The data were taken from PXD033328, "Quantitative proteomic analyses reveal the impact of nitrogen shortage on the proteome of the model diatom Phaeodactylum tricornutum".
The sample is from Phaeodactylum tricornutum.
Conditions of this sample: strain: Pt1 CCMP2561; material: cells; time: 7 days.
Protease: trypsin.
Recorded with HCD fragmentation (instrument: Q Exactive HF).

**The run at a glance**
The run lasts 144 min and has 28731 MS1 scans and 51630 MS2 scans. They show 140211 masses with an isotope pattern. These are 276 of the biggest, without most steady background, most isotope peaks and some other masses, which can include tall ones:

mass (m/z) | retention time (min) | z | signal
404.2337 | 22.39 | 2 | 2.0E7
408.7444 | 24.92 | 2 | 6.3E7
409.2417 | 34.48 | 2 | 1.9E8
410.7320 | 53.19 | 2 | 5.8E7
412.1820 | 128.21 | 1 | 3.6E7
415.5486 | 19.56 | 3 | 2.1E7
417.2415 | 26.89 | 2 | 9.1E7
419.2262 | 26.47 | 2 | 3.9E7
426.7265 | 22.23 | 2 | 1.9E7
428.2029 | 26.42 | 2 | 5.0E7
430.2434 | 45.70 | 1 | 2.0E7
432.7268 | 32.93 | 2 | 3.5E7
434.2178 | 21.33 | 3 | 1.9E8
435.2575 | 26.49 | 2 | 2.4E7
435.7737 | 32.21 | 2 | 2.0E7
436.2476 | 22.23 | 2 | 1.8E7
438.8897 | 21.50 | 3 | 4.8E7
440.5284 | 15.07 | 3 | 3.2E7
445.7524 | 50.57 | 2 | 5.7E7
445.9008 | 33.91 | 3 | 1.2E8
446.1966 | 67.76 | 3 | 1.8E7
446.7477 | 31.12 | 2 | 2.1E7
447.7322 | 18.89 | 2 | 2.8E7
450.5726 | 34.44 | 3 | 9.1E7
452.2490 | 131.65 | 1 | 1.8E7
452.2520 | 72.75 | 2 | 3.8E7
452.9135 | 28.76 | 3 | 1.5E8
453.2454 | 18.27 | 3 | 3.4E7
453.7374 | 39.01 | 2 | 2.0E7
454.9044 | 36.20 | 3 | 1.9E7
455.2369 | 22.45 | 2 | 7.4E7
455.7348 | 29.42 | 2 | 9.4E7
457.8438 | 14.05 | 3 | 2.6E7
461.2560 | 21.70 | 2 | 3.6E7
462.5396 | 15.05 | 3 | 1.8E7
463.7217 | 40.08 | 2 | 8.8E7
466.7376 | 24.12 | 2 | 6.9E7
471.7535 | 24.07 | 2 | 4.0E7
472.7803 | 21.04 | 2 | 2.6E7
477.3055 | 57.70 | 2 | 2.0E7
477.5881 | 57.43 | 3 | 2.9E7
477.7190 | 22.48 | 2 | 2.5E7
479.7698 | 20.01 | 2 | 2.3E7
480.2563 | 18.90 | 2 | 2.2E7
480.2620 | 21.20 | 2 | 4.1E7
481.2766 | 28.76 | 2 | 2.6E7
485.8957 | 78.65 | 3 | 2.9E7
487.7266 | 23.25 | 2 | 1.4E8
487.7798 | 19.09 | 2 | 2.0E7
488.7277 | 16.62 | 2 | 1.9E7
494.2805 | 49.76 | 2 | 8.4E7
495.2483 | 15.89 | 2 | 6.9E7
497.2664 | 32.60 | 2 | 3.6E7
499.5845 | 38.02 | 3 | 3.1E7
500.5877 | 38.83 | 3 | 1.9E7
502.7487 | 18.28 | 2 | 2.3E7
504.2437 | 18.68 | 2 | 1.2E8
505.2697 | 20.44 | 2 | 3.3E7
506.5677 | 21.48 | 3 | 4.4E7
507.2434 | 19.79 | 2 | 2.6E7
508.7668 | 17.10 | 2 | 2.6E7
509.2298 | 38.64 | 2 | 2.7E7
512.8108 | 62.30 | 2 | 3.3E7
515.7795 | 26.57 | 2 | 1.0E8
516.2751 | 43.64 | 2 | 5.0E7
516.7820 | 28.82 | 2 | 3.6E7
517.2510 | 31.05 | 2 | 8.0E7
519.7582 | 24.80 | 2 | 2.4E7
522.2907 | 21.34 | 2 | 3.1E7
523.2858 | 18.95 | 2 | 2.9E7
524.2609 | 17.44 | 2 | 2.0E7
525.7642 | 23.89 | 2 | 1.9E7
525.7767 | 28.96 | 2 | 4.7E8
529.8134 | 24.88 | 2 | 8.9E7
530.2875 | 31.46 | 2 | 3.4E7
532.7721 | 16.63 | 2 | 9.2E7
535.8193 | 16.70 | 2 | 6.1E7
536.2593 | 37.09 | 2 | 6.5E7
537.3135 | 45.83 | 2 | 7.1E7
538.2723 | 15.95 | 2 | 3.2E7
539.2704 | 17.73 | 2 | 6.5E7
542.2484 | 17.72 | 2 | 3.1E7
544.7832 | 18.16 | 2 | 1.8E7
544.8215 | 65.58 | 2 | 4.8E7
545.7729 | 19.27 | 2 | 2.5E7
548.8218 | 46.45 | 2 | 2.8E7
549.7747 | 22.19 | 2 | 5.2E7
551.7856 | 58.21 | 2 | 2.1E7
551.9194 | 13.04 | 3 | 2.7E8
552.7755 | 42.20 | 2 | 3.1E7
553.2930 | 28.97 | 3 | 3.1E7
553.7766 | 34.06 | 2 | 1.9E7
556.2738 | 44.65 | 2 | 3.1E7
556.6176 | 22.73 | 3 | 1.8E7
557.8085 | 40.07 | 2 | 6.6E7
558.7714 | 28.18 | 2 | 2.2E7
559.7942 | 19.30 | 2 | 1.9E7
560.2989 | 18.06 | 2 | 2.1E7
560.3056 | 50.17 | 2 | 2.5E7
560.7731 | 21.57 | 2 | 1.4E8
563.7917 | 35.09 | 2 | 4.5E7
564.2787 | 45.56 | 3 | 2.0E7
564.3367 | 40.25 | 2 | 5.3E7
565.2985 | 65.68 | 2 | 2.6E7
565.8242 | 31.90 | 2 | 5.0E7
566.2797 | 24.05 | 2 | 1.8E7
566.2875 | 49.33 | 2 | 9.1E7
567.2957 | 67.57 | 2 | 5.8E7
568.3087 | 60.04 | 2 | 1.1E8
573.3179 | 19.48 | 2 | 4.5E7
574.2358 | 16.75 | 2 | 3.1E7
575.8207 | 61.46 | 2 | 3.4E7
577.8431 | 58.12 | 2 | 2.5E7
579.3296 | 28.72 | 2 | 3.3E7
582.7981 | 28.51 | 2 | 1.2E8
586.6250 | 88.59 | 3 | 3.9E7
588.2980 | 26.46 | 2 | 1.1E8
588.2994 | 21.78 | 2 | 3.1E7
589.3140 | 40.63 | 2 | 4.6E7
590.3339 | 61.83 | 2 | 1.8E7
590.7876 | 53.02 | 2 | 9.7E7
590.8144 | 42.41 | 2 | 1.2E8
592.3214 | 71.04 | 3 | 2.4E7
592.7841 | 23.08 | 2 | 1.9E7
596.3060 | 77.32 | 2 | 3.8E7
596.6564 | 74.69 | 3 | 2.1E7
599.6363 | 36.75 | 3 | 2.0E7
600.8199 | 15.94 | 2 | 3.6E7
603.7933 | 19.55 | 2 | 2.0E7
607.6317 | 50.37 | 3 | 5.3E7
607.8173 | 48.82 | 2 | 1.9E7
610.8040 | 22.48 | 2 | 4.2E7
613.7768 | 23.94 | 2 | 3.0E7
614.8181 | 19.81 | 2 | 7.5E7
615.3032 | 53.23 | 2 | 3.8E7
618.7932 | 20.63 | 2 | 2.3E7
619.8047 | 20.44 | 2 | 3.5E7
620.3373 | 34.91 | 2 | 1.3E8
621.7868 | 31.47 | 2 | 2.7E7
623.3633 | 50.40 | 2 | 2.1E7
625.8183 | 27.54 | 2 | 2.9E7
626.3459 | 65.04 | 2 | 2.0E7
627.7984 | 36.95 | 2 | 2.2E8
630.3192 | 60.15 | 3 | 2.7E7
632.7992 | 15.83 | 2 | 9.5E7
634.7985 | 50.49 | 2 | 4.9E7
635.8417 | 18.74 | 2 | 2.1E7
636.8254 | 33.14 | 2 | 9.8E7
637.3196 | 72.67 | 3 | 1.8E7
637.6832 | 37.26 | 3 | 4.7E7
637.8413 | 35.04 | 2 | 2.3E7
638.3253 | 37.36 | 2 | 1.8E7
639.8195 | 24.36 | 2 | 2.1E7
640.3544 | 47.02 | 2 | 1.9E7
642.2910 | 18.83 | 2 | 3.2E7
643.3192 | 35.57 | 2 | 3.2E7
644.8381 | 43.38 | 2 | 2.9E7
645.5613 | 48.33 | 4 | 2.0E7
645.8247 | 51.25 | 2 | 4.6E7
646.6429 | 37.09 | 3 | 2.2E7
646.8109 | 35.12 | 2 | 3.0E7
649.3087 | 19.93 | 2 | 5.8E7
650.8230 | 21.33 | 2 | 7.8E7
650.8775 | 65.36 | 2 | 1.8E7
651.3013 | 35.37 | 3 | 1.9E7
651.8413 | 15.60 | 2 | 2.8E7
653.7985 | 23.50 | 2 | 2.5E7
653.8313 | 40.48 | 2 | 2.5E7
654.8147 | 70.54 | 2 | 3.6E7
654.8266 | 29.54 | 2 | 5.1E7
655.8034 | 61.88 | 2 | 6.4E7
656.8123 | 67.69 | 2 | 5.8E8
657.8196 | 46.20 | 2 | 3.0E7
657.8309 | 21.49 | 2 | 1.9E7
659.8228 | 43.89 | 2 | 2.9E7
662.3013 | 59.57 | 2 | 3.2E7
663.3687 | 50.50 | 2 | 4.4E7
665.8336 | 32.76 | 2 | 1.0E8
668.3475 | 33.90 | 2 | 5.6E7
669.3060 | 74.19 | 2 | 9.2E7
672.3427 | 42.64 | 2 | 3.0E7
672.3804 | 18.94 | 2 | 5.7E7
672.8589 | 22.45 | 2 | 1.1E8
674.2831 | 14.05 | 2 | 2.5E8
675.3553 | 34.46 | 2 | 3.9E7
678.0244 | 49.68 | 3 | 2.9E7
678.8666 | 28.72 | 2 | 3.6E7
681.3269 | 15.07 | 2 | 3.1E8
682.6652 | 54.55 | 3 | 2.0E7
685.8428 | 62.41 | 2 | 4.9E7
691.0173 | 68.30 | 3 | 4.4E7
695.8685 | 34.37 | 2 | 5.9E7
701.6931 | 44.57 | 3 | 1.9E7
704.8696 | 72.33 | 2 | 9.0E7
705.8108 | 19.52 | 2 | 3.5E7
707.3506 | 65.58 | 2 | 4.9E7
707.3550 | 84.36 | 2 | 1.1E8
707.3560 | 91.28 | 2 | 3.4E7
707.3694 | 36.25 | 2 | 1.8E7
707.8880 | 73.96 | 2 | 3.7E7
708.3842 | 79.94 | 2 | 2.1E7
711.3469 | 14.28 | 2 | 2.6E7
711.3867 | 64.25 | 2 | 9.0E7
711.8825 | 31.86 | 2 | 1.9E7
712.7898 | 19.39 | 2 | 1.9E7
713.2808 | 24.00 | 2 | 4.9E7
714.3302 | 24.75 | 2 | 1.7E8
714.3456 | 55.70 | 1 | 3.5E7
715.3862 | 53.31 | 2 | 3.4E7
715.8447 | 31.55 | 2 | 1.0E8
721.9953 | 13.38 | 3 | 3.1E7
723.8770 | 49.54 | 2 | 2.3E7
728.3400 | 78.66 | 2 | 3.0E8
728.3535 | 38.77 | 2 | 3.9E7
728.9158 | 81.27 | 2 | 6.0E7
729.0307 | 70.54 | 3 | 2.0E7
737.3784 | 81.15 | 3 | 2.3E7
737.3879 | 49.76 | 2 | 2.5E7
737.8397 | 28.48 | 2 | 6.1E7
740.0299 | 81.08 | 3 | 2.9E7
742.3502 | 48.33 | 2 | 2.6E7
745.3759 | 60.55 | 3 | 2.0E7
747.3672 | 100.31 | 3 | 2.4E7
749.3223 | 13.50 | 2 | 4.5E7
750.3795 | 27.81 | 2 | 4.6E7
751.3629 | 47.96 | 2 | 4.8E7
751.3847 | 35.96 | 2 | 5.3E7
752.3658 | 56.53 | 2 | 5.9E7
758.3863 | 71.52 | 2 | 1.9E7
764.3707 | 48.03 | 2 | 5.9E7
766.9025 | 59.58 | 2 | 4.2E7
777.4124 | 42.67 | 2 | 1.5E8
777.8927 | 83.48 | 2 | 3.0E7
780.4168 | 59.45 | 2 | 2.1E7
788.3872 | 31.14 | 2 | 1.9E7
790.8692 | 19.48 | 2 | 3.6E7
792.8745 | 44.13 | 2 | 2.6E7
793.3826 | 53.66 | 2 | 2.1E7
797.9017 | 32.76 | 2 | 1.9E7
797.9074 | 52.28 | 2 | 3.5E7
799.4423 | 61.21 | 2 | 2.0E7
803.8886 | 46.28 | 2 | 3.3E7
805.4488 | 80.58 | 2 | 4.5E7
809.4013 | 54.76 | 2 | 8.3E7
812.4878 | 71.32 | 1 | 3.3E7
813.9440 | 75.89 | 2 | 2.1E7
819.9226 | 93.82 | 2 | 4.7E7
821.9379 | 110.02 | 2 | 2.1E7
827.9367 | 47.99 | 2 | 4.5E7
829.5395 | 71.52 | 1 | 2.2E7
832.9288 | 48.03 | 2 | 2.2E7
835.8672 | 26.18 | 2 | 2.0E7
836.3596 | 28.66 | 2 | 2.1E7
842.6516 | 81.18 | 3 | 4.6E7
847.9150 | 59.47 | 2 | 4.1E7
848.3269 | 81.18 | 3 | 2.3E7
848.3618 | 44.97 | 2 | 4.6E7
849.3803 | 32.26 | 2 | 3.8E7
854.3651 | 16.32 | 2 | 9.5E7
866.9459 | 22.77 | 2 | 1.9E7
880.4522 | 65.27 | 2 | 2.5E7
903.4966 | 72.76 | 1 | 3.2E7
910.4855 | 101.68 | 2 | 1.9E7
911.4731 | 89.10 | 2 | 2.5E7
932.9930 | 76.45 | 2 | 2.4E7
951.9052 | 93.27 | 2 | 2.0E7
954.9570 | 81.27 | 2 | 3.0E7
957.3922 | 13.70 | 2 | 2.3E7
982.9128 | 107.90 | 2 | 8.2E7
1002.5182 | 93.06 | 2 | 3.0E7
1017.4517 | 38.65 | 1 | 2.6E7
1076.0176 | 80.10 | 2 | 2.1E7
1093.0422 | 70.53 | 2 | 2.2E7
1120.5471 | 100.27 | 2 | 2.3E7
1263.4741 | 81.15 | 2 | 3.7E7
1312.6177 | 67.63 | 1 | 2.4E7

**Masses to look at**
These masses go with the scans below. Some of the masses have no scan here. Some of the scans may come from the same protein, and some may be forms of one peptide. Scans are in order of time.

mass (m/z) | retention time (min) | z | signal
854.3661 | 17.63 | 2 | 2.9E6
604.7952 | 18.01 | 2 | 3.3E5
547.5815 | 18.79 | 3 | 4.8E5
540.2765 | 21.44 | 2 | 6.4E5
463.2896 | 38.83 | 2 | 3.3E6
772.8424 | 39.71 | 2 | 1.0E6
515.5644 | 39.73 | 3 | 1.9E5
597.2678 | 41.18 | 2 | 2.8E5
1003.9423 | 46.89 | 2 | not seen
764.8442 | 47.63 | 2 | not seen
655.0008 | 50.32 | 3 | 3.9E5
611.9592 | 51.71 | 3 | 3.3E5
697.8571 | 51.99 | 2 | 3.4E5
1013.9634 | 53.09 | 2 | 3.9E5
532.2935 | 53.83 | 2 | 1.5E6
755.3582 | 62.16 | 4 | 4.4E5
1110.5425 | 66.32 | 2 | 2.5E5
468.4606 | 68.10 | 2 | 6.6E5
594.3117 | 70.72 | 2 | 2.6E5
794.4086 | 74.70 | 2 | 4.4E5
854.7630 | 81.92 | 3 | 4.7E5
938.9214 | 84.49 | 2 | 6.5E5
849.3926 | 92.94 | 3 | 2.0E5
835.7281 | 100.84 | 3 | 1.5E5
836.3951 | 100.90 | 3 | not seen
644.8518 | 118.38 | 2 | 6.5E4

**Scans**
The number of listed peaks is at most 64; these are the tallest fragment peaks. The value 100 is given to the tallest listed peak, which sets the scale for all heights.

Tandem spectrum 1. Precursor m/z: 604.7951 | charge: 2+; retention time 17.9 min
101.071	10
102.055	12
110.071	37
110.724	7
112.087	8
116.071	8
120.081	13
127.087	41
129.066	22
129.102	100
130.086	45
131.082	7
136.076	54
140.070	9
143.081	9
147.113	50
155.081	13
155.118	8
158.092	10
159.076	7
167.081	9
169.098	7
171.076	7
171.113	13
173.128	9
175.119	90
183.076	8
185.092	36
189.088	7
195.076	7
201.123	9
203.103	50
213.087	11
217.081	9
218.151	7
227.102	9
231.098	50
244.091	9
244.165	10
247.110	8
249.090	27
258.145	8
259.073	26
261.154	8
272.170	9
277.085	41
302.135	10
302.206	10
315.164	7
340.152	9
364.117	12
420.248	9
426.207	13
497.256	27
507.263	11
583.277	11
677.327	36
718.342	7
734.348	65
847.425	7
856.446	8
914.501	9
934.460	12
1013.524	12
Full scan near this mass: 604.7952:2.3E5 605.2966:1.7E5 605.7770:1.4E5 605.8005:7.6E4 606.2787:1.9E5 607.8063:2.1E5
Fragment assignments: [(147.113, "y(1) +K"), (261.154, "y(2) +N"), (507.263, "y(4) +M(ox)V"), (231.098, "b(2) +TE"), (302.135, "b(3) +A"), (129.102, "y(1)-H2O"), (130.086, "y(1)-NH3"), (914.501, "y(9)-CH4SO"), (213.087, "b(2)-H2O"), (203.103, "a(2)"), (102.055, "imm. E")]
Peptide candidates:
  TEAASLEM(ox)VNK (medium, 65%)
Probably mixed in: M(ox)ESLGPC(cam)SSVK (2+, m/z 605.78): b(2) 277.085, b(3) 364.117, y(4) 420.248, y(6) 677.327, y(7) 734.348

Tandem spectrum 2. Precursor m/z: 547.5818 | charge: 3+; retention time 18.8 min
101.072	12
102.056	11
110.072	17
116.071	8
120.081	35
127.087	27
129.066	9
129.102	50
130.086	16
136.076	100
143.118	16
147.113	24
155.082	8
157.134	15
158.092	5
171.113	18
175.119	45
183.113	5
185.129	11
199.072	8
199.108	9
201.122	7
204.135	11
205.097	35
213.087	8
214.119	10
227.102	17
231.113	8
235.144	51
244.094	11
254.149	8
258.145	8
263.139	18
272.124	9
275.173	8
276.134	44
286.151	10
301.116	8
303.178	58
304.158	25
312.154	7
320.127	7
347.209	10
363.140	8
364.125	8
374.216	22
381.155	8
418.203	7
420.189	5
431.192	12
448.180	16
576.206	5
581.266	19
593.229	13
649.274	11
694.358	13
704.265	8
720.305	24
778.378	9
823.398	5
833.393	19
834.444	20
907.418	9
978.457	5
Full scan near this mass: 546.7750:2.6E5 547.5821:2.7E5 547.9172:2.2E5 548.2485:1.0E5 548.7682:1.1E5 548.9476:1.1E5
Fragment assignments: [(175.119, "y(1) +R"), (303.178, "y(2) +Q"), (418.203, "y(3) +D"), (581.266, "y(4) +Y"), (694.358, "y(5) +L"), (823.398, "y(6) +E"), (244.094, "b(2) +QD"), (381.155, "b(3) +H"), (593.229, "b(5) +PD"), (158.092, "y(1)-NH3"), (286.151, "y(2)-NH3"), (363.140, "b(3)-H2O"), (364.125, "b(3)-NH3"), (576.206, "b(5)-NH3"), (704.265, "b(6)-NH3"), (101.072, "a(1)"), (102.056, "imm. E"), (110.072, "imm. H"), (136.076, "imm. Y")]
Peptide candidates:
  QDHPDQPELYDQR (high, 99%)

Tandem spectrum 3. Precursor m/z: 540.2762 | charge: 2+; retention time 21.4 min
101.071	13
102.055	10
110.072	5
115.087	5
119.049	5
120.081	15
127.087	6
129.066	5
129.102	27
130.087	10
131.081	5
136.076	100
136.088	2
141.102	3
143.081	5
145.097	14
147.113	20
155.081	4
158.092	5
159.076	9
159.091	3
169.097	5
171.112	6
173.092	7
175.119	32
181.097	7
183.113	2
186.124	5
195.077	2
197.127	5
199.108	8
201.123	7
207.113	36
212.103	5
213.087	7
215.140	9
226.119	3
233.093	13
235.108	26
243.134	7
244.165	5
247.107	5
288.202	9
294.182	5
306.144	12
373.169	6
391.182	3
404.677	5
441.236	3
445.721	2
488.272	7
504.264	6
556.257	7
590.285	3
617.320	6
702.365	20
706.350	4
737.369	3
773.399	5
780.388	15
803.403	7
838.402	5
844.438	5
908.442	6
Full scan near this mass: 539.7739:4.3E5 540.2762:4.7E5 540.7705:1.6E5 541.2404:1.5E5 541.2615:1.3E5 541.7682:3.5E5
Fragment assignments: [(147.113, "y(1) +K"), (391.182, "y(3) +ED"), (504.264, "y(4) +L"), (702.365, "y(6) +PT"), (773.399, "y(7) +A"), (844.438, "y(8) +A"), (235.108, "b(2) +YA"), (306.144, "b(3) +A"), (129.102, "y(1)-H2O"), (130.087, "y(1)-NH3"), (373.169, "y(3)-H2O"), (207.113, "a(2)"), (115.087, "int. AA-CO"), (141.102, "int. AP-CO"), (143.081, "int. AA"), (169.097, "int. AP"), (171.112, "int. PT-CO"), (181.097, "int. PT-H2O"), (197.127, "int. TL-H2O"), (199.108, "int. PT"), (215.140, "int. TL"), (243.134, "int. LE"), (441.236, "int. PTLE"), (556.257, "int. PTLED"), (102.055, "imm. E"), (136.076, "imm. Y")]
Peptide candidates:
  YAAAPTLEDK isolated at M+1 (high, 99%)

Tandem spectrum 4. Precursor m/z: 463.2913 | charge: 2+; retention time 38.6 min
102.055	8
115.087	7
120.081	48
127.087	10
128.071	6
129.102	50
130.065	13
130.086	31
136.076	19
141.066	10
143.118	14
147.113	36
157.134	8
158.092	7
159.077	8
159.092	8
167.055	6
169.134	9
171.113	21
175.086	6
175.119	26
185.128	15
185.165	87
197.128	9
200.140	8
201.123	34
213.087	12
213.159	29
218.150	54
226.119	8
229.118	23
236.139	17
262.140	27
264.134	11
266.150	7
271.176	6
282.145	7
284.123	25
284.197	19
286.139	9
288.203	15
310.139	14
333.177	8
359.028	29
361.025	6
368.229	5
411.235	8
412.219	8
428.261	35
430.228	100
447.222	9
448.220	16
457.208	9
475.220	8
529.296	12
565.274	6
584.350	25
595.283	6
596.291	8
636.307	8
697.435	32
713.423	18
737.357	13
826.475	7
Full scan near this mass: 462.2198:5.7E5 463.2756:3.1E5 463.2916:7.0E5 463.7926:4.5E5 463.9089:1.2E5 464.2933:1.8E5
Fragment assignments: [(147.113, "y(1) +K"), (218.150, "y(2) +A"), (333.177, "y(3) +D"), (430.228, "y(4) +P"), (529.296, "y(5) +V"), (713.423, "y(7) +AL"), (213.159, "b(2) +IV"), (284.197, "b(3) +A"), (129.102, "y(1)-H2O"), (130.086, "y(1)-NH3"), (200.140, "y(2)-H2O"), (201.123, "y(2)-NH3"), (412.219, "y(4)-H2O"), (185.165, "a(2)"), (284.123, "int. PDA")]
Peptide candidates:
  IVALVPDAK (high, 99%)

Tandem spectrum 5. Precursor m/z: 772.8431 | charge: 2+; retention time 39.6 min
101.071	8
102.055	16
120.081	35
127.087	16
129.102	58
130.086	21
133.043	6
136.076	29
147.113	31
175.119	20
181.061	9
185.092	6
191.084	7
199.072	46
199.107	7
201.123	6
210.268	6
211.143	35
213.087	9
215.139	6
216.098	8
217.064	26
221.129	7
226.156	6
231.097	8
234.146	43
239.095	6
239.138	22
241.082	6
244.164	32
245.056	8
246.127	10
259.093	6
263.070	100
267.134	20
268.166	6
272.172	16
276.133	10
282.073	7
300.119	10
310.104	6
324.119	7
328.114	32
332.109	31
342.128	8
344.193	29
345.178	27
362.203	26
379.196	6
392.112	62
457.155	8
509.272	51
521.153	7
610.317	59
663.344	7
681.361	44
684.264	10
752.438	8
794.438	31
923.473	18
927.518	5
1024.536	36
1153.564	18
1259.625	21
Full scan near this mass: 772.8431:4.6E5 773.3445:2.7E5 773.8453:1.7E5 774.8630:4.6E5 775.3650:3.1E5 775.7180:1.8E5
Fragment assignments: [(147.113, "y(1) +K"), (234.146, "y(2) +S"), (362.203, "y(3) +Q"), (509.272, "y(4) +F"), (610.317, "y(5) +T"), (681.361, "y(6) +A"), (794.438, "y(7) +L"), (923.473, "y(8) +E"), (1024.536, "y(9) +T"), (1153.564, "y(10) +E"), (263.070, "b(2) +M(ox)D"), (392.112, "b(3) +E"), (521.153, "b(4) +E"), (129.102, "y(1)-H2O"), (130.086, "y(1)-NH3"), (344.193, "y(3)-H2O"), (345.178, "y(3)-NH3"), (663.344, "y(6)-H2O"), (199.072, "b(2)-CH4SO"), (245.056, "b(2)-H2O"), (328.114, "b(3)-CH4SO"), (457.155, "b(4)-CH4SO"), (213.087, "int. ET-H2O"), (216.098, "int. QS"), (231.097, "int. ET"), (241.082, "int. EE-H2O"), (259.093, "int. EE"), (276.133, "int. FQ"), (101.071, "imm. Q"), (102.055, "imm. E"), (120.081, "imm. F")]
Peptide candidates:
  M(ox)DEETELATFQSK (high, 99%)

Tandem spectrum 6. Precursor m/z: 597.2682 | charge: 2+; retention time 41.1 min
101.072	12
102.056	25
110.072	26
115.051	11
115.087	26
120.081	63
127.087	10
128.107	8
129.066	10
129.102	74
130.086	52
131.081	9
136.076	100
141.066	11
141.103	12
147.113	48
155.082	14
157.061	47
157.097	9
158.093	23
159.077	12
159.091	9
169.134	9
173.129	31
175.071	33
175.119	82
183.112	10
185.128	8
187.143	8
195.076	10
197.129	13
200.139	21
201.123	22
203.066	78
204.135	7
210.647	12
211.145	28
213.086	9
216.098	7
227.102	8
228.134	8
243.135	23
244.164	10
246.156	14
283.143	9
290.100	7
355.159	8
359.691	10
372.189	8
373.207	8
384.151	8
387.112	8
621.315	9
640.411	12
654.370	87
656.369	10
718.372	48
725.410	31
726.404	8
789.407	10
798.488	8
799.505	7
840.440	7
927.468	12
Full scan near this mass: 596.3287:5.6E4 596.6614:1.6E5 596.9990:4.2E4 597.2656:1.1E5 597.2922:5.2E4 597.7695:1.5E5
Fragment assignments: [(175.119, "y(1) +R"), (621.315, "y(4) +LM(ox)W"), (718.372, "y(5) +P"), (359.691, "y(5)^2+"), (789.407, "y(6) +A"), (203.066, "b(2) +SD"), (290.100, "b(3) +S"), (158.093, "y(1)-NH3"), (654.370, "y(5)-CH4SO"), (725.410, "y(6)-CH4SO"), (840.440, "y(7)-CH4SO"), (927.468, "y(8)-CH4SO"), (387.112, "b(4)-H2O"), (175.071, "a(2)"), (159.091, "imm. W")]
Peptide candidates:
  SDSDAPLM(ox)WR (high, 99%)

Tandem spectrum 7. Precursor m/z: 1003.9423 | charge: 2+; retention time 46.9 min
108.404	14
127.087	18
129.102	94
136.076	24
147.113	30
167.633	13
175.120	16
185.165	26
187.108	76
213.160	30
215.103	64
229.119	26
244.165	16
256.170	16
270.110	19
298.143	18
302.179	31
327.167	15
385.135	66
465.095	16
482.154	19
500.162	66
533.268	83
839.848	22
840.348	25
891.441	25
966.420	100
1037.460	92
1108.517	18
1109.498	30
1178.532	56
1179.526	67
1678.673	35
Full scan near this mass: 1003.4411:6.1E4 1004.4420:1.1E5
Fragment assignments: [(175.120, "y(1) +R"), (533.268, "y(4) +QET"), (966.420, "y(9)"), (1037.460, "y(10) +A"), (1108.517, "y(11) +A"), (1179.526, "y(12) +A"), (1678.673, "y(17)"), (839.848, "y(17)^2+"), (215.103, "b(2) +DV"), (187.108, "a(2)"), (185.165, "int. VL-CO"), (213.160, "int. VL"), (385.135, "int. PGDD"), (500.162, "int. PGDDD"), (840.348, "y(17)^2+ isotope")]
Peptide candidates:
  DVLPGDDDAAAGGGFDQETR isolated at M+1 (fairly high, 90%)

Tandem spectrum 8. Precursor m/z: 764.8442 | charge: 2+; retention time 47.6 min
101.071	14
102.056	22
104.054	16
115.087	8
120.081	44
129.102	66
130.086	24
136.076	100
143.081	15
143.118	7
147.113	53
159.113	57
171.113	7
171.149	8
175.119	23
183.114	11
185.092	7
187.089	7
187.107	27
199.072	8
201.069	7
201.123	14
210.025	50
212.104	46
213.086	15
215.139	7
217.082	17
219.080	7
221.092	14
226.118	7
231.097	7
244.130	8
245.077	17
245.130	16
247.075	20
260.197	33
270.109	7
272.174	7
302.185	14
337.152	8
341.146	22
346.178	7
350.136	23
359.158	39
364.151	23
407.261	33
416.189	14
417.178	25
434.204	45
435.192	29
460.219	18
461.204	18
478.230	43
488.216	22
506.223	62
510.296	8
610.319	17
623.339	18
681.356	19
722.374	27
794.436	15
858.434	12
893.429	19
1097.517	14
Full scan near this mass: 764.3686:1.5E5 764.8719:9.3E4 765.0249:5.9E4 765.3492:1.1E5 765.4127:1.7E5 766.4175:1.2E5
Compared with scan 5, the neutral mass is about 16.00 Da lighter. Recurring here: that scan's y(1), y(5), y(6) and y(7). Shifted by that mass: scan 5's b(2) to 247.075.
Fragment assignments: [(147.113, "y(1) +K"), (610.319, "y(5)"), (681.356, "y(6) +A"), (794.436, "y(7) +L"), (247.075, "b(2) +MD"), (129.102, "y(1)-H2O"), (130.086, "y(1)-NH3"), (219.080, "a(2)"), (101.071, "imm. Q"), (102.056, "imm. E"), (104.054, "imm. M"), (120.081, "imm. F")]
Peptide candidates:
  MDEETELATFQSK (fairly high, 90%)

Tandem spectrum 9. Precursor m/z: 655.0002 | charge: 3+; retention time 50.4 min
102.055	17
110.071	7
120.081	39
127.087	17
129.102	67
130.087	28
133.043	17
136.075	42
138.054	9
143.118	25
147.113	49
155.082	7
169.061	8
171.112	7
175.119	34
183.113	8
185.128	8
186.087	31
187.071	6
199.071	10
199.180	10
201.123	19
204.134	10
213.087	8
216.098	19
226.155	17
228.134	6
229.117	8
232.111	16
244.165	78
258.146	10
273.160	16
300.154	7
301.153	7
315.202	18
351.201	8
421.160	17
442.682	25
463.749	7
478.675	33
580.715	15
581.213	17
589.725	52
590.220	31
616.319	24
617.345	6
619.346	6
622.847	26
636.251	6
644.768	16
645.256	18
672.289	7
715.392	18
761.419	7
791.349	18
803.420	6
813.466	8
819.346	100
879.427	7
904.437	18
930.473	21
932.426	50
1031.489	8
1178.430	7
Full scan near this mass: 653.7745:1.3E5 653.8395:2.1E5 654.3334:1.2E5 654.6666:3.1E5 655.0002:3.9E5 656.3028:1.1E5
Fragment assignments: [(147.113, "y(1) +K"), (244.165, "y(2) +P"), (315.202, "y(3) +A"), (616.319, "y(6) +ETA"), (715.392, "y(7) +V"), (930.473, "y(9) +SQ"), (819.346, "b(7)"), (932.426, "b(8) +L"), (1031.489, "b(9) +V"), (129.102, "y(1)-H2O"), (130.087, "y(1)-NH3"), (226.155, "y(2)-H2O"), (300.154, "y(6)-NH3^2+"), (672.289, "b(6)-H2O"), (791.349, "a(7)"), (904.437, "a(8)"), (102.055, "imm. E")]
Peptide candidates:
  REETSSELVSQVETAAPK isolated at M+2 (fairly high, 90%)

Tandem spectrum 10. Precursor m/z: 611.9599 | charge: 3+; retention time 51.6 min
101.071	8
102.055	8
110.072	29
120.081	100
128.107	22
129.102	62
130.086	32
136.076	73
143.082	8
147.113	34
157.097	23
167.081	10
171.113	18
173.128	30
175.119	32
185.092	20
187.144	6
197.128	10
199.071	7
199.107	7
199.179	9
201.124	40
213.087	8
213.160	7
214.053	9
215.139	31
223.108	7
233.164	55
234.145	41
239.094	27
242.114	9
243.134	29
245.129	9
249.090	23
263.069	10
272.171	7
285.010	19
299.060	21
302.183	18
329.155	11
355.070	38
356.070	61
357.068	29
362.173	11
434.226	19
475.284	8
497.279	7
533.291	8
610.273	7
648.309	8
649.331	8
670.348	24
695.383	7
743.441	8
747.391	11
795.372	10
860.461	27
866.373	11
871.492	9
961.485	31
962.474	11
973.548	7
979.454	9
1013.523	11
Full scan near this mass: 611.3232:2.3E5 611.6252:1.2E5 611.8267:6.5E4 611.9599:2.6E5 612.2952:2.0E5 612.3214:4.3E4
Fragment assignments: [(147.113, "y(1) +K"), (234.145, "y(2) +S"), (434.226, "y(4) +AE"), (533.291, "y(5) +V"), (670.348, "y(6) +H"), (1013.523, "y(9) +TEI"), (201.124, "b(2) +VT"), (129.102, "y(1)-H2O"), (130.086, "y(1)-NH3"), (173.128, "a(2)"), (102.055, "imm. E"), (110.072, "imm. H")]
Peptide candidates:
  VTM(ox)DDLETEIHVAESK isolated at M+1 (fairly high, 90%)

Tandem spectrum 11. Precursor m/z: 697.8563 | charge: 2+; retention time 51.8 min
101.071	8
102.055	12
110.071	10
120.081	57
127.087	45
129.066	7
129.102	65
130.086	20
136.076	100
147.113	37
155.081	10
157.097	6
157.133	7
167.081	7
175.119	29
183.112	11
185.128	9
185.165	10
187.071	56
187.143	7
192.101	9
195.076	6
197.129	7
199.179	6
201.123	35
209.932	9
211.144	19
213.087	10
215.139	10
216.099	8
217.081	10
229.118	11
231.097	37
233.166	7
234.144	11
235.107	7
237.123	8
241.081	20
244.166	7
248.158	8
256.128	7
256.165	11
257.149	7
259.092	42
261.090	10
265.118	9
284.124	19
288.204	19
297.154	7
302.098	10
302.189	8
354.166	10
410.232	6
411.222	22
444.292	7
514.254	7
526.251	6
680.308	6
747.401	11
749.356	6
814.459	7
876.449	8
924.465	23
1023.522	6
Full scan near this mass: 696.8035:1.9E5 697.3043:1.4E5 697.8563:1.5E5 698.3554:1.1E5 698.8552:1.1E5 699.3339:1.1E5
Fragment assignments: [(147.113, "y(1) +K"), (248.158, "y(2) +T"), (411.222, "y(3) +Y"), (924.465, "y(8)"), (1023.522, "y(9) +V"), (259.092, "b(2) +EE"), (129.102, "y(1)-H2O"), (130.086, "y(1)-NH3"), (241.081, "b(2)-H2O"), (354.166, "b(3)-H2O"), (102.055, "a(1)"), (231.097, "a(2)"), (302.098, "int. GDE"), (136.076, "imm. Y")]
Peptide candidates:
  EEIVGDELVYTK (fairly high, 90%)

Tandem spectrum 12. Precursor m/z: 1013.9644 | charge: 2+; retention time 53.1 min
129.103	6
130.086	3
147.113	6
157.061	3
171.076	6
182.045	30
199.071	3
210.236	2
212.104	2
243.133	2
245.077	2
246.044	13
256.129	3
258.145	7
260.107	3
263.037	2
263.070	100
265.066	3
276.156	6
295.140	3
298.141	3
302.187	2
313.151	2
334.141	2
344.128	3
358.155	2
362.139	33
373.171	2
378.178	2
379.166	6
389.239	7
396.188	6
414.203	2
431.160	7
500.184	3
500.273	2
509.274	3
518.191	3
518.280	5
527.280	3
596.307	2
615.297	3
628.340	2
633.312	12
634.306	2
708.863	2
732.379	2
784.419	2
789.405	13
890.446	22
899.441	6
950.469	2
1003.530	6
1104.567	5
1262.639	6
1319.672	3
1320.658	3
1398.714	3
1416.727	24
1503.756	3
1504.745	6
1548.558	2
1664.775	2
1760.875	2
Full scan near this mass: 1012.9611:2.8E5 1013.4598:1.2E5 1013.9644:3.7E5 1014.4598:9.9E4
Fragment assignments: [(147.113, "y(1) +K"), (276.156, "y(2) +E"), (389.239, "y(3) +L"), (518.280, "y(4) +E"), (633.312, "y(5) +D"), (732.379, "y(6) +V"), (789.405, "y(7) +G"), (890.446, "y(8) +T"), (1003.530, "y(9) +I"), (1104.567, "y(10) +T"), (1262.639, "y(12) +GT"), (1319.672, "y(13) +G"), (1416.727, "y(14) +P"), (708.863, "y(14)^2+"), (1503.756, "y(15) +S"), (263.070, "b(2) +DM(ox)"), (362.139, "b(3) +V"), (129.103, "y(1)-H2O"), (130.086, "y(1)-NH3"), (258.145, "y(2)-H2O"), (500.273, "y(4)-H2O"), (615.297, "y(5)-H2O"), (1398.714, "y(14)-H2O"), (199.071, "b(2)-CH4SO"), (298.141, "b(3)-CH4SO"), (344.128, "b(3)-H2O"), (334.141, "a(3)"), (212.104, "int. PGG"), (243.133, "int. EL"), (245.077, "int. DE"), (260.107, "int. VC(cam)"), (313.151, "int. PGGT"), (373.171, "int. TGVD"), (527.280, "int. PGGTTI")]
Peptide candidates:
  DM(ox)VC(cam)SPGGTTITGVDELEK isolated at M+2 (high, 99%)

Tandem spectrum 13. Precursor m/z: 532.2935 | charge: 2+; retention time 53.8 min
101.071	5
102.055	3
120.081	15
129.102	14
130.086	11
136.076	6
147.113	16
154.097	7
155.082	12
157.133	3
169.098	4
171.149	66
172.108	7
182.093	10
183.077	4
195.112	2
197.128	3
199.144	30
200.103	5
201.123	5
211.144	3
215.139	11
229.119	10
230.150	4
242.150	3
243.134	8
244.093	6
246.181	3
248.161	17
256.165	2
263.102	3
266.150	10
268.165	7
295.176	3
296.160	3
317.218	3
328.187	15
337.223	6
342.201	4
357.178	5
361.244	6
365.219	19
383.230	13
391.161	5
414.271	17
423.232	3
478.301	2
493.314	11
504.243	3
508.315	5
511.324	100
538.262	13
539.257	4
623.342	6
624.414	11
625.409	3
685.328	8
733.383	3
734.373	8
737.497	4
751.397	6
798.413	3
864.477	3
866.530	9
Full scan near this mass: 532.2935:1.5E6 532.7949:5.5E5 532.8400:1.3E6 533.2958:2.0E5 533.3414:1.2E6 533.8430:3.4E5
Fragment assignments: [(147.113, "y(1) +K"), (248.161, "y(2) +T"), (361.244, "y(3) +L"), (508.315, "y(4) +F"), (623.342, "y(5) +D"), (751.397, "y(6) +Q"), (864.477, "y(7) +I"), (200.103, "b(2) +QA"), (129.102, "y(1)-H2O"), (130.086, "y(1)-NH3"), (230.150, "y(2)-H2O"), (733.383, "y(6)-H2O"), (734.373, "y(6)-NH3"), (182.093, "b(2)-H2O"), (183.077, "b(2)-NH3"), (295.176, "b(3)-H2O"), (296.160, "b(3)-NH3"), (423.232, "b(4)-H2O"), (538.262, "b(5)-H2O"), (685.328, "b(6)-H2O"), (798.413, "b(7)-H2O"), (101.071, "a(1)"), (172.108, "a(2)"), (357.178, "int. IQD"), (391.161, "int. QDF"), (504.243, "int. IQDF"), (120.081, "imm. F")]
Peptide candidates:
  QAIQDFLTK (high, 99%)
Probably mixed in: VVEIIPPAVK (2+, m/z 532.84): b(2) 199.144, y(2) 246.181, y(3) 317.218, b(3) 328.187, y(4) 414.271, y(5) 511.324, y(7) 737.497, y(8) 866.530

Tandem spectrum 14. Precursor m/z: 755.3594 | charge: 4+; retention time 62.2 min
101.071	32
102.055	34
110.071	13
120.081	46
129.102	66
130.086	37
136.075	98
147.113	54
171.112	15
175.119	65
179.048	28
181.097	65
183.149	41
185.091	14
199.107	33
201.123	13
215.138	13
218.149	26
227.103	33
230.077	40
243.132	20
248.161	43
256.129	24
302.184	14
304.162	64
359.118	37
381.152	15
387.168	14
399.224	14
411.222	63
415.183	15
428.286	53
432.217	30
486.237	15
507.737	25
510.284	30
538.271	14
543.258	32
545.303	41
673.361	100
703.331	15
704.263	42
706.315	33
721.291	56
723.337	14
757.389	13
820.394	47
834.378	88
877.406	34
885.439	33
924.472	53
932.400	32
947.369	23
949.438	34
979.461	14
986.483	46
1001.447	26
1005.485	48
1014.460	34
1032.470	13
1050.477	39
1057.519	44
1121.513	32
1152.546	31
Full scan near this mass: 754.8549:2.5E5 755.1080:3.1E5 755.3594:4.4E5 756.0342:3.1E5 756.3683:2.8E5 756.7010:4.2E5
Fragment assignments: [(147.113, "y(1) +K"), (248.161, "y(2) +T"), (411.222, "y(3) +Y"), (510.284, "y(4) +V"), (924.472, "y(8)"), (381.152, "b(3) +QDH"), (721.291, "b(6) +PDQ"), (947.369, "b(8) +PE"), (129.102, "y(1)-H2O"), (130.086, "y(1)-NH3"), (704.263, "b(6)-NH3"), (932.400, "b(15)-NH3^2+"), (101.071, "a(1)"), (399.224, "int. EIVG"), (415.183, "int. GDEL"), (102.055, "imm. E"), (110.071, "imm. H"), (136.075, "imm. Y")]
Peptide candidates:
  QDHPDQPELYDQREEIVGDELVYTK isolated at M+2 (medium, 75%)
  QDHPDQPELYDQ(deam)REEIVGDELVYTK isolated at M+1 (very low, 10%)

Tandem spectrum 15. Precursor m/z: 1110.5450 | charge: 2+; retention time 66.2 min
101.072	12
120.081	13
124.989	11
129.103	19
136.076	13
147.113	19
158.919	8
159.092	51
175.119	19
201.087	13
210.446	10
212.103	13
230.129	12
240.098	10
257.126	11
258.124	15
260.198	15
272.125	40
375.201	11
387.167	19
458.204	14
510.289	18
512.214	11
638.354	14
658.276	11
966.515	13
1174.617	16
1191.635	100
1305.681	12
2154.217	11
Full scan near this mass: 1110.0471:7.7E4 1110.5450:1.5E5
Fragment assignments: [(147.113, "y(1) +K"), (260.198, "y(2) +L"), (510.289, "y(4) +SY"), (638.354, "y(5) +Q"), (966.515, "y(8) +TNL"), (1191.635, "y(10) +PQ"), (1305.681, "y(11) +N"), (258.124, "b(2) +WA"), (387.167, "b(3) +E"), (458.204, "b(4) +A"), (658.276, "b(6) +AE"), (129.103, "y(1)-H2O"), (1174.617, "y(10)-NH3"), (230.129, "a(2)"), (201.087, "int. AE"), (212.103, "int. NP"), (257.126, "int. QQ"), (272.125, "int. AEA"), (101.072, "imm. Q"), (136.076, "imm. Y"), (159.092, "imm. W")]
Peptide candidates:
  WAEAAEQQNPQTNLQSYLK isolated at M+1 (high, 98%)

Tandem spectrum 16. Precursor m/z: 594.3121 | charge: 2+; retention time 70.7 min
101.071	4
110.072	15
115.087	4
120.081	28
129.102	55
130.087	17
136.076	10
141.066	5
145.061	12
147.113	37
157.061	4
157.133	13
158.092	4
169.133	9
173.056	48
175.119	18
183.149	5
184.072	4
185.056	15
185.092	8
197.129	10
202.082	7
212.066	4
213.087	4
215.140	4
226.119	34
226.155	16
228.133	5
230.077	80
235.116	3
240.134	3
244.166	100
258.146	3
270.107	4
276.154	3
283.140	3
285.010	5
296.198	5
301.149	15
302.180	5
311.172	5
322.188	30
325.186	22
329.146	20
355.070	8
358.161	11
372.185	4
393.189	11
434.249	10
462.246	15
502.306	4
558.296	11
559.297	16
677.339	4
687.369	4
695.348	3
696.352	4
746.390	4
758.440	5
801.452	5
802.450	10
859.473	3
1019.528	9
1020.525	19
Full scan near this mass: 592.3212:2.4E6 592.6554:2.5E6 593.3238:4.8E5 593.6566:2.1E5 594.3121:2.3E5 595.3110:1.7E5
Fragment assignments: [(147.113, "y(1) +K"), (276.154, "y(2) +E"), (746.390, "y(6)"), (859.473, "y(7) +I"), (230.077, "b(2) +ND"), (329.146, "b(3) +V"), (129.102, "y(1)-H2O"), (130.087, "y(1)-NH3"), (258.146, "y(2)-H2O"), (212.066, "b(2)-H2O"), (202.082, "a(2)"), (301.149, "a(3)"), (358.161, "int. IED")]
Peptide candidates:
  NDVIEDIIEK (high, 98%)

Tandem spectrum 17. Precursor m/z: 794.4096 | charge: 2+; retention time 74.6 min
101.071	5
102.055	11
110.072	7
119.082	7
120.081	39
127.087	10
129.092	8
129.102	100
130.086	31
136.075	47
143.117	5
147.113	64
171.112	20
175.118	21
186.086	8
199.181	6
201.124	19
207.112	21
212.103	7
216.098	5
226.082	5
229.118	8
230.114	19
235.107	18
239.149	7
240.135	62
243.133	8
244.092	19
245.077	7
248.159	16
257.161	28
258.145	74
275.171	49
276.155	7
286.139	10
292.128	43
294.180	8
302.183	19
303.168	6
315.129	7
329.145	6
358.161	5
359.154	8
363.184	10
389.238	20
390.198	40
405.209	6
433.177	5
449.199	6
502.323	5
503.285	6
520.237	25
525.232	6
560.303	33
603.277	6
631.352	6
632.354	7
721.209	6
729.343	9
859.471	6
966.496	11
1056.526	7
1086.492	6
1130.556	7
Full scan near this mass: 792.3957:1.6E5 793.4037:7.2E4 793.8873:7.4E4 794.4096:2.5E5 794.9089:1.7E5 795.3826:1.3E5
Compared with scan 16, the neutral mass is about 400.19 Da heavier. Recurring here: that scan's y(1), y(2) and y(7). Moved by the same mass: scan 16's b(3) to 729.343 (b(6) here).
Fragment assignments: [(147.113, "y(1) +K"), (276.155, "y(2) +E"), (389.238, "y(3) +I"), (502.323, "y(4) +I"), (859.471, "y(7) +IED"), (729.343, "b(6)"), (1086.492, "b(9) +IED"), (129.102, "y(1)-H2O"), (130.086, "y(1)-NH3"), (258.145, "y(2)-H2O"), (329.145, "int. NDV"), (358.161, "int. IED"), (102.055, "imm. E")]
Peptide candidates:
  (ac)-TEKNDVIEDIIEK (fairly high, 90%)

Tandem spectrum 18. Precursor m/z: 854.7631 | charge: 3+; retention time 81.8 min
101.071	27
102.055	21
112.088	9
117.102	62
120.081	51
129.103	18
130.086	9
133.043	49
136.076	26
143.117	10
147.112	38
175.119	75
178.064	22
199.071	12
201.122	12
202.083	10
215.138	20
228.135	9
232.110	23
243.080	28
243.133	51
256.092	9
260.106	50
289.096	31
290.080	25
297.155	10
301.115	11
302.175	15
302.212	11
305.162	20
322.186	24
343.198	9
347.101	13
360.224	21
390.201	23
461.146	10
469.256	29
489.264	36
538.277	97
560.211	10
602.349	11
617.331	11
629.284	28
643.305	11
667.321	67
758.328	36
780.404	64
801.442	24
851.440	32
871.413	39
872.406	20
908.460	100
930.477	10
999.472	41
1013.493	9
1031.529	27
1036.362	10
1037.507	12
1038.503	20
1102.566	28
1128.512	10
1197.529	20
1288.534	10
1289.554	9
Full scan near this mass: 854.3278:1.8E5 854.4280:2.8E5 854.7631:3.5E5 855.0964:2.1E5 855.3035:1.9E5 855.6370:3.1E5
Fragment assignments: [(147.112, "y(1) +K"), (360.224, "y(3) +NV"), (602.349, "y(5) +LE"), (801.442, "y(7) +AQ"), (930.477, "y(8) +E"), (1031.529, "y(9) +T"), (1102.566, "y(10) +A"), (780.404, "y(15)^2+"), (243.133, "b(2) +LE"), (390.201, "b(3) +F"), (489.264, "b(4) +V"), (617.331, "b(5) +Q"), (129.103, "y(1)-H2O"), (130.086, "y(1)-NH3"), (343.198, "y(3)-NH3"), (215.138, "a(2)"), (101.071, "imm. Q"), (102.055, "imm. E"), (120.081, "imm. F")]
Peptide candidates:
  LEFVQAEQGTDAAVATEAQLENVK isolated at M+1 (high, 98%)

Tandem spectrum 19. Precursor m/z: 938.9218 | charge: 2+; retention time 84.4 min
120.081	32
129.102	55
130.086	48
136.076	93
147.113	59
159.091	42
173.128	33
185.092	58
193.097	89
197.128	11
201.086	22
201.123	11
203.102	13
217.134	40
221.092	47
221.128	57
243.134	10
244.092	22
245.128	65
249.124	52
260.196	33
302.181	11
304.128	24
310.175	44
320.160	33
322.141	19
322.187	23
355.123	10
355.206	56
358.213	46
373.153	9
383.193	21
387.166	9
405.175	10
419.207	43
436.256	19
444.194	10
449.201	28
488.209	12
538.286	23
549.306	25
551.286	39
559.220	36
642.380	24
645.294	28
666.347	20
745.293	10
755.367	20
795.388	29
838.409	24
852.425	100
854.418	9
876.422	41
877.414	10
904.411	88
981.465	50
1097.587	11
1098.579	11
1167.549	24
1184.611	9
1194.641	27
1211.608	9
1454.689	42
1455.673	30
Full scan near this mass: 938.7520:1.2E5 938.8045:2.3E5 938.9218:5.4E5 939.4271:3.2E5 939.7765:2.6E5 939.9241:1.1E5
Fragment assignments: [(147.113, "y(1) +K"), (310.175, "y(2) +Y"), (538.286, "y(4) +DI"), (666.347, "y(5) +Q"), (795.388, "y(6) +E"), (981.465, "y(7) +W"), (1167.549, "y(8) +W"), (221.092, "b(2) +GY"), (322.141, "b(3) +T"), (129.102, "y(1)-H2O"), (130.086, "y(1)-NH3"), (304.128, "b(3)-H2O"), (405.175, "b(4)-H2O"), (193.097, "a(2)"), (373.153, "int. DAW"), (136.076, "imm. Y"), (159.091, "imm. W")]
Peptide candidates:
  GYTTTDAWWEQDIYK (high, 99%)

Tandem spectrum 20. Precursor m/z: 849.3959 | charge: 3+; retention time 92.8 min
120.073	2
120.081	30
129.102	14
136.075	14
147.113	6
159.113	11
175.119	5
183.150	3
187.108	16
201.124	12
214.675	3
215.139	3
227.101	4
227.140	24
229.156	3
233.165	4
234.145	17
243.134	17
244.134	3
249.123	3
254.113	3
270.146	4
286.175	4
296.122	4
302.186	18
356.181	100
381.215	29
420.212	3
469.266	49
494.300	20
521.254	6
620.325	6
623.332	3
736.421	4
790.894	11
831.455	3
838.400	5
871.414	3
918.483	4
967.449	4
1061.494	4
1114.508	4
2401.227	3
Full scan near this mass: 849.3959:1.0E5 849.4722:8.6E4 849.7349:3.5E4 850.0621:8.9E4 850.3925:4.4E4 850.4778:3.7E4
Fragment assignments: [(147.113, "y(1) +K"), (234.145, "y(2) +S"), (420.212, "y(4) +DA"), (521.254, "y(5) +T"), (620.325, "y(6) +V"), (838.400, "y(8) +M(ox)A"), (967.449, "y(9) +E"), (1114.508, "y(10) +F"), (187.108, "b(2) +SV"), (286.175, "b(3) +V"), (129.102, "y(1)-H2O"), (159.113, "a(2)"), (120.081, "imm. F")]
Peptide candidates:
  SVVSTPESIAC(cam)SDVFEM(ox)AVTDASK (fairly high, 90%)

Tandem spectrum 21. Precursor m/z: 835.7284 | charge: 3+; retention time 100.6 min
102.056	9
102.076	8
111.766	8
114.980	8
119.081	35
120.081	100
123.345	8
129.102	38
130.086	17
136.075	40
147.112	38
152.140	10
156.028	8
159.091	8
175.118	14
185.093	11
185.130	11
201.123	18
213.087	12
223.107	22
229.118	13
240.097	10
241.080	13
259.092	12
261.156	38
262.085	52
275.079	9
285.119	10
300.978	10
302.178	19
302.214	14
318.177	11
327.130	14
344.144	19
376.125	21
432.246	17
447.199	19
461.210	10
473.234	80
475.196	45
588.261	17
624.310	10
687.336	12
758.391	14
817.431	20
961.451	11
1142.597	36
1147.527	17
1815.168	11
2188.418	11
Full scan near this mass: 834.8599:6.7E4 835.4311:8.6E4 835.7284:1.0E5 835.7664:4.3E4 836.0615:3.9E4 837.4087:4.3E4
Fragment assignments: [(147.112, "y(1) +K"), (261.156, "y(2) +N"), (473.234, "y(4) +PD"), (588.261, "y(5) +D"), (687.336, "y(6) +V"), (229.118, "b(2) +VE"), (344.144, "b(3) +D"), (129.102, "y(1)-H2O"), (130.086, "y(1)-NH3"), (201.123, "a(2)"), (327.130, "int. PDN"), (102.056, "imm. E"), (120.081, "imm. F")]
Peptide candidates:
  VEDLLEDQGATADVVDFVDPDNK isolated at M+1 (fairly high, 90%)

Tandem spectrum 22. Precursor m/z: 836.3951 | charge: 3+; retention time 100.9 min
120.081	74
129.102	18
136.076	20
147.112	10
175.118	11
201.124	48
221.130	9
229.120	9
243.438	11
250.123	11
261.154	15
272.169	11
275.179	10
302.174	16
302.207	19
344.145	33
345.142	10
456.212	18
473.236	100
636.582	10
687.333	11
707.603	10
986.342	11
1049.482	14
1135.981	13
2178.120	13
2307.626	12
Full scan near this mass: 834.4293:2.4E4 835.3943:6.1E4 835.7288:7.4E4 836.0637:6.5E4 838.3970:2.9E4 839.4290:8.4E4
Fragment assignments: [(147.112, "y(1) +K"), (261.154, "y(2) +N"), (473.236, "y(4) +PD"), (687.333, "y(6) +VD"), (229.120, "b(2) +VE"), (344.145, "b(3) +D"), (129.102, "y(1)-H2O"), (456.212, "y(4)-NH3"), (201.124, "a(2)"), (120.081, "imm. F")]
Peptide candidates:
  VEDLLEDQGATADVVDFVDPDNK isolated at M+3 (fairly high, 85%)

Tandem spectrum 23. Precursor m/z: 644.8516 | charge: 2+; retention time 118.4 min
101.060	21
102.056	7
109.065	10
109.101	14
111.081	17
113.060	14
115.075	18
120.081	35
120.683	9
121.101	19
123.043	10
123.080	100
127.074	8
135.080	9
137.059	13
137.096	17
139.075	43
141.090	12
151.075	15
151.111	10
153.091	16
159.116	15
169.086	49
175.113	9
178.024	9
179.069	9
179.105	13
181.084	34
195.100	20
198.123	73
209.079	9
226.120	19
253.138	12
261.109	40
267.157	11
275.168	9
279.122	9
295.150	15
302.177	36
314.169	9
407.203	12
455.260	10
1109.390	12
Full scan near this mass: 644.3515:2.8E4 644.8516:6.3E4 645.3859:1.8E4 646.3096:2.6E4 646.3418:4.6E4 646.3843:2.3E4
Fragment assignments: -
Peptide candidates: not identified

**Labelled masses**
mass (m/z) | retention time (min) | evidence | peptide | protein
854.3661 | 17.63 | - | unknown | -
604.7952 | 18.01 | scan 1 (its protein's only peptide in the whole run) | TEAASLEM(ox)VNK (uncertain) | BSD domain-containing protein (B5Y4W9), if the peptide is right (rests on one peptide)
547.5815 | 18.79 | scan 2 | QDHPDQPELYDQR | Uncharacterized protein (B7G0P8)
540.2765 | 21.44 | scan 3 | YAAAPTLEDK isolated at M+1 | Uncharacterized protein (B7G0P8)
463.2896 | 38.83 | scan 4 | IVALVPDAK | Uncharacterized protein (B7G5Z2)
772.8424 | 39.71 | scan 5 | M(ox)DEETELATFQSK | Uncharacterized protein (B7G5Z2)
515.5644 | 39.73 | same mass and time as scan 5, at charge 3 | M(ox)DEETELATFQSK | Uncharacterized protein (B7G5Z2)
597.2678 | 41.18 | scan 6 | SDSDAPLM(ox)WR | Uncharacterized protein (B7G0P8)
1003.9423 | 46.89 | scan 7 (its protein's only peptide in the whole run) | DVLPGDDDAAAGGGFDQETR isolated at M+1 | BSD domain-containing protein (B5Y4W9) (rests on one peptide)
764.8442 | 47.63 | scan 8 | MDEETELATFQSK | Uncharacterized protein (B7G5Z2)
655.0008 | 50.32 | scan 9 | REETSSELVSQVETAAPK isolated at M+2 | Uncharacterized protein (B7G0P8)
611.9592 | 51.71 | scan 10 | VTM(ox)DDLETEIHVAESK isolated at M+1 | Uncharacterized protein (B7G0P8)
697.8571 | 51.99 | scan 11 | EEIVGDELVYTK | Uncharacterized protein (B7G0P8)
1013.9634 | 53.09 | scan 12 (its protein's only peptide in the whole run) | DM(ox)VC(cam)SPGGTTITGVDELEK isolated at M+2 | Pyrroline-5-carboxylate reductase (A0A8J9X4B5) (rests on one peptide)
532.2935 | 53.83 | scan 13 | QAIQDFLTK | Uncharacterized protein (B7G5Z2)
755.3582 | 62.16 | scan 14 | QDHPDQPELYDQREEIVGDELVYTK isolated at M+2 (uncertain) | Uncharacterized protein (B7G0P8)
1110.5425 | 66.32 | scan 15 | WAEAAEQQNPQTNLQSYLK isolated at M+1 | Uncharacterized protein (B7G5Z2)
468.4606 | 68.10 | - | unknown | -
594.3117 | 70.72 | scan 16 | NDVIEDIIEK | Uncharacterized protein (A0A8J9SJA4)
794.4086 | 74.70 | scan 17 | (ac)-TEKNDVIEDIIEK | Uncharacterized protein (A0A8J9SJA4)
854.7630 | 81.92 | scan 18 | LEFVQAEQGTDAAVATEAQLENVK isolated at M+1 | Uncharacterized protein (B7G5Z2)
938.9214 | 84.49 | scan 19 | GYTTTDAWWEQDIYK | Uncharacterized protein (B7G5Z2)
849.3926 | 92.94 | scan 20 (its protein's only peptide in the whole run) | SVVSTPESIAC(cam)SDVFEM(ox)AVTDASK | Pyrroline-5-carboxylate reductase (A0A8J9X4B5) (rests on one peptide)
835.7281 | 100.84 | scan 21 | VEDLLEDQGATADVVDFVDPDNK isolated at M+1 | Uncharacterized protein (B7G0P8)
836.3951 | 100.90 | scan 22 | VEDLLEDQGATADVVDFVDPDNK isolated at M+3 | Uncharacterized protein (B7G0P8)
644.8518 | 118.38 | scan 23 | unknown | -

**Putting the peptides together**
- Scans 2, 3, 6, 9, 10, 11, 14, 21 and 22: 8 peptides of Uncharacterized protein (PHATRDRAFT_36211, B7G0P8). These scans cover residues 125-149, 416-425, 544-577, 590-612 and 644-653 of its 678 residues.
- Scans 4, 5, 8, 13, 15, 18 and 19: 6 peptides of Uncharacterized protein (PHATRDRAFT_48094, B7G5Z2). These scans cover residues 48-66, 113-121, 141-164, 339-347, 354-368 and 447-459 of its 500 residues.
- Scans 12 and 20: 2 peptides of Pyrroline-5-carboxylate reductase (PTTT1_LOCUS27237, A0A8J9X4B5). These scans cover residues 7-30 and 208-226 of its 227 residues.
- Scans 16 and 17: 2 peptides of Uncharacterized protein (PTTT1_LOCUS51642, A0A8J9SJA4). These scans cover residues 2-14 of its 123 residues.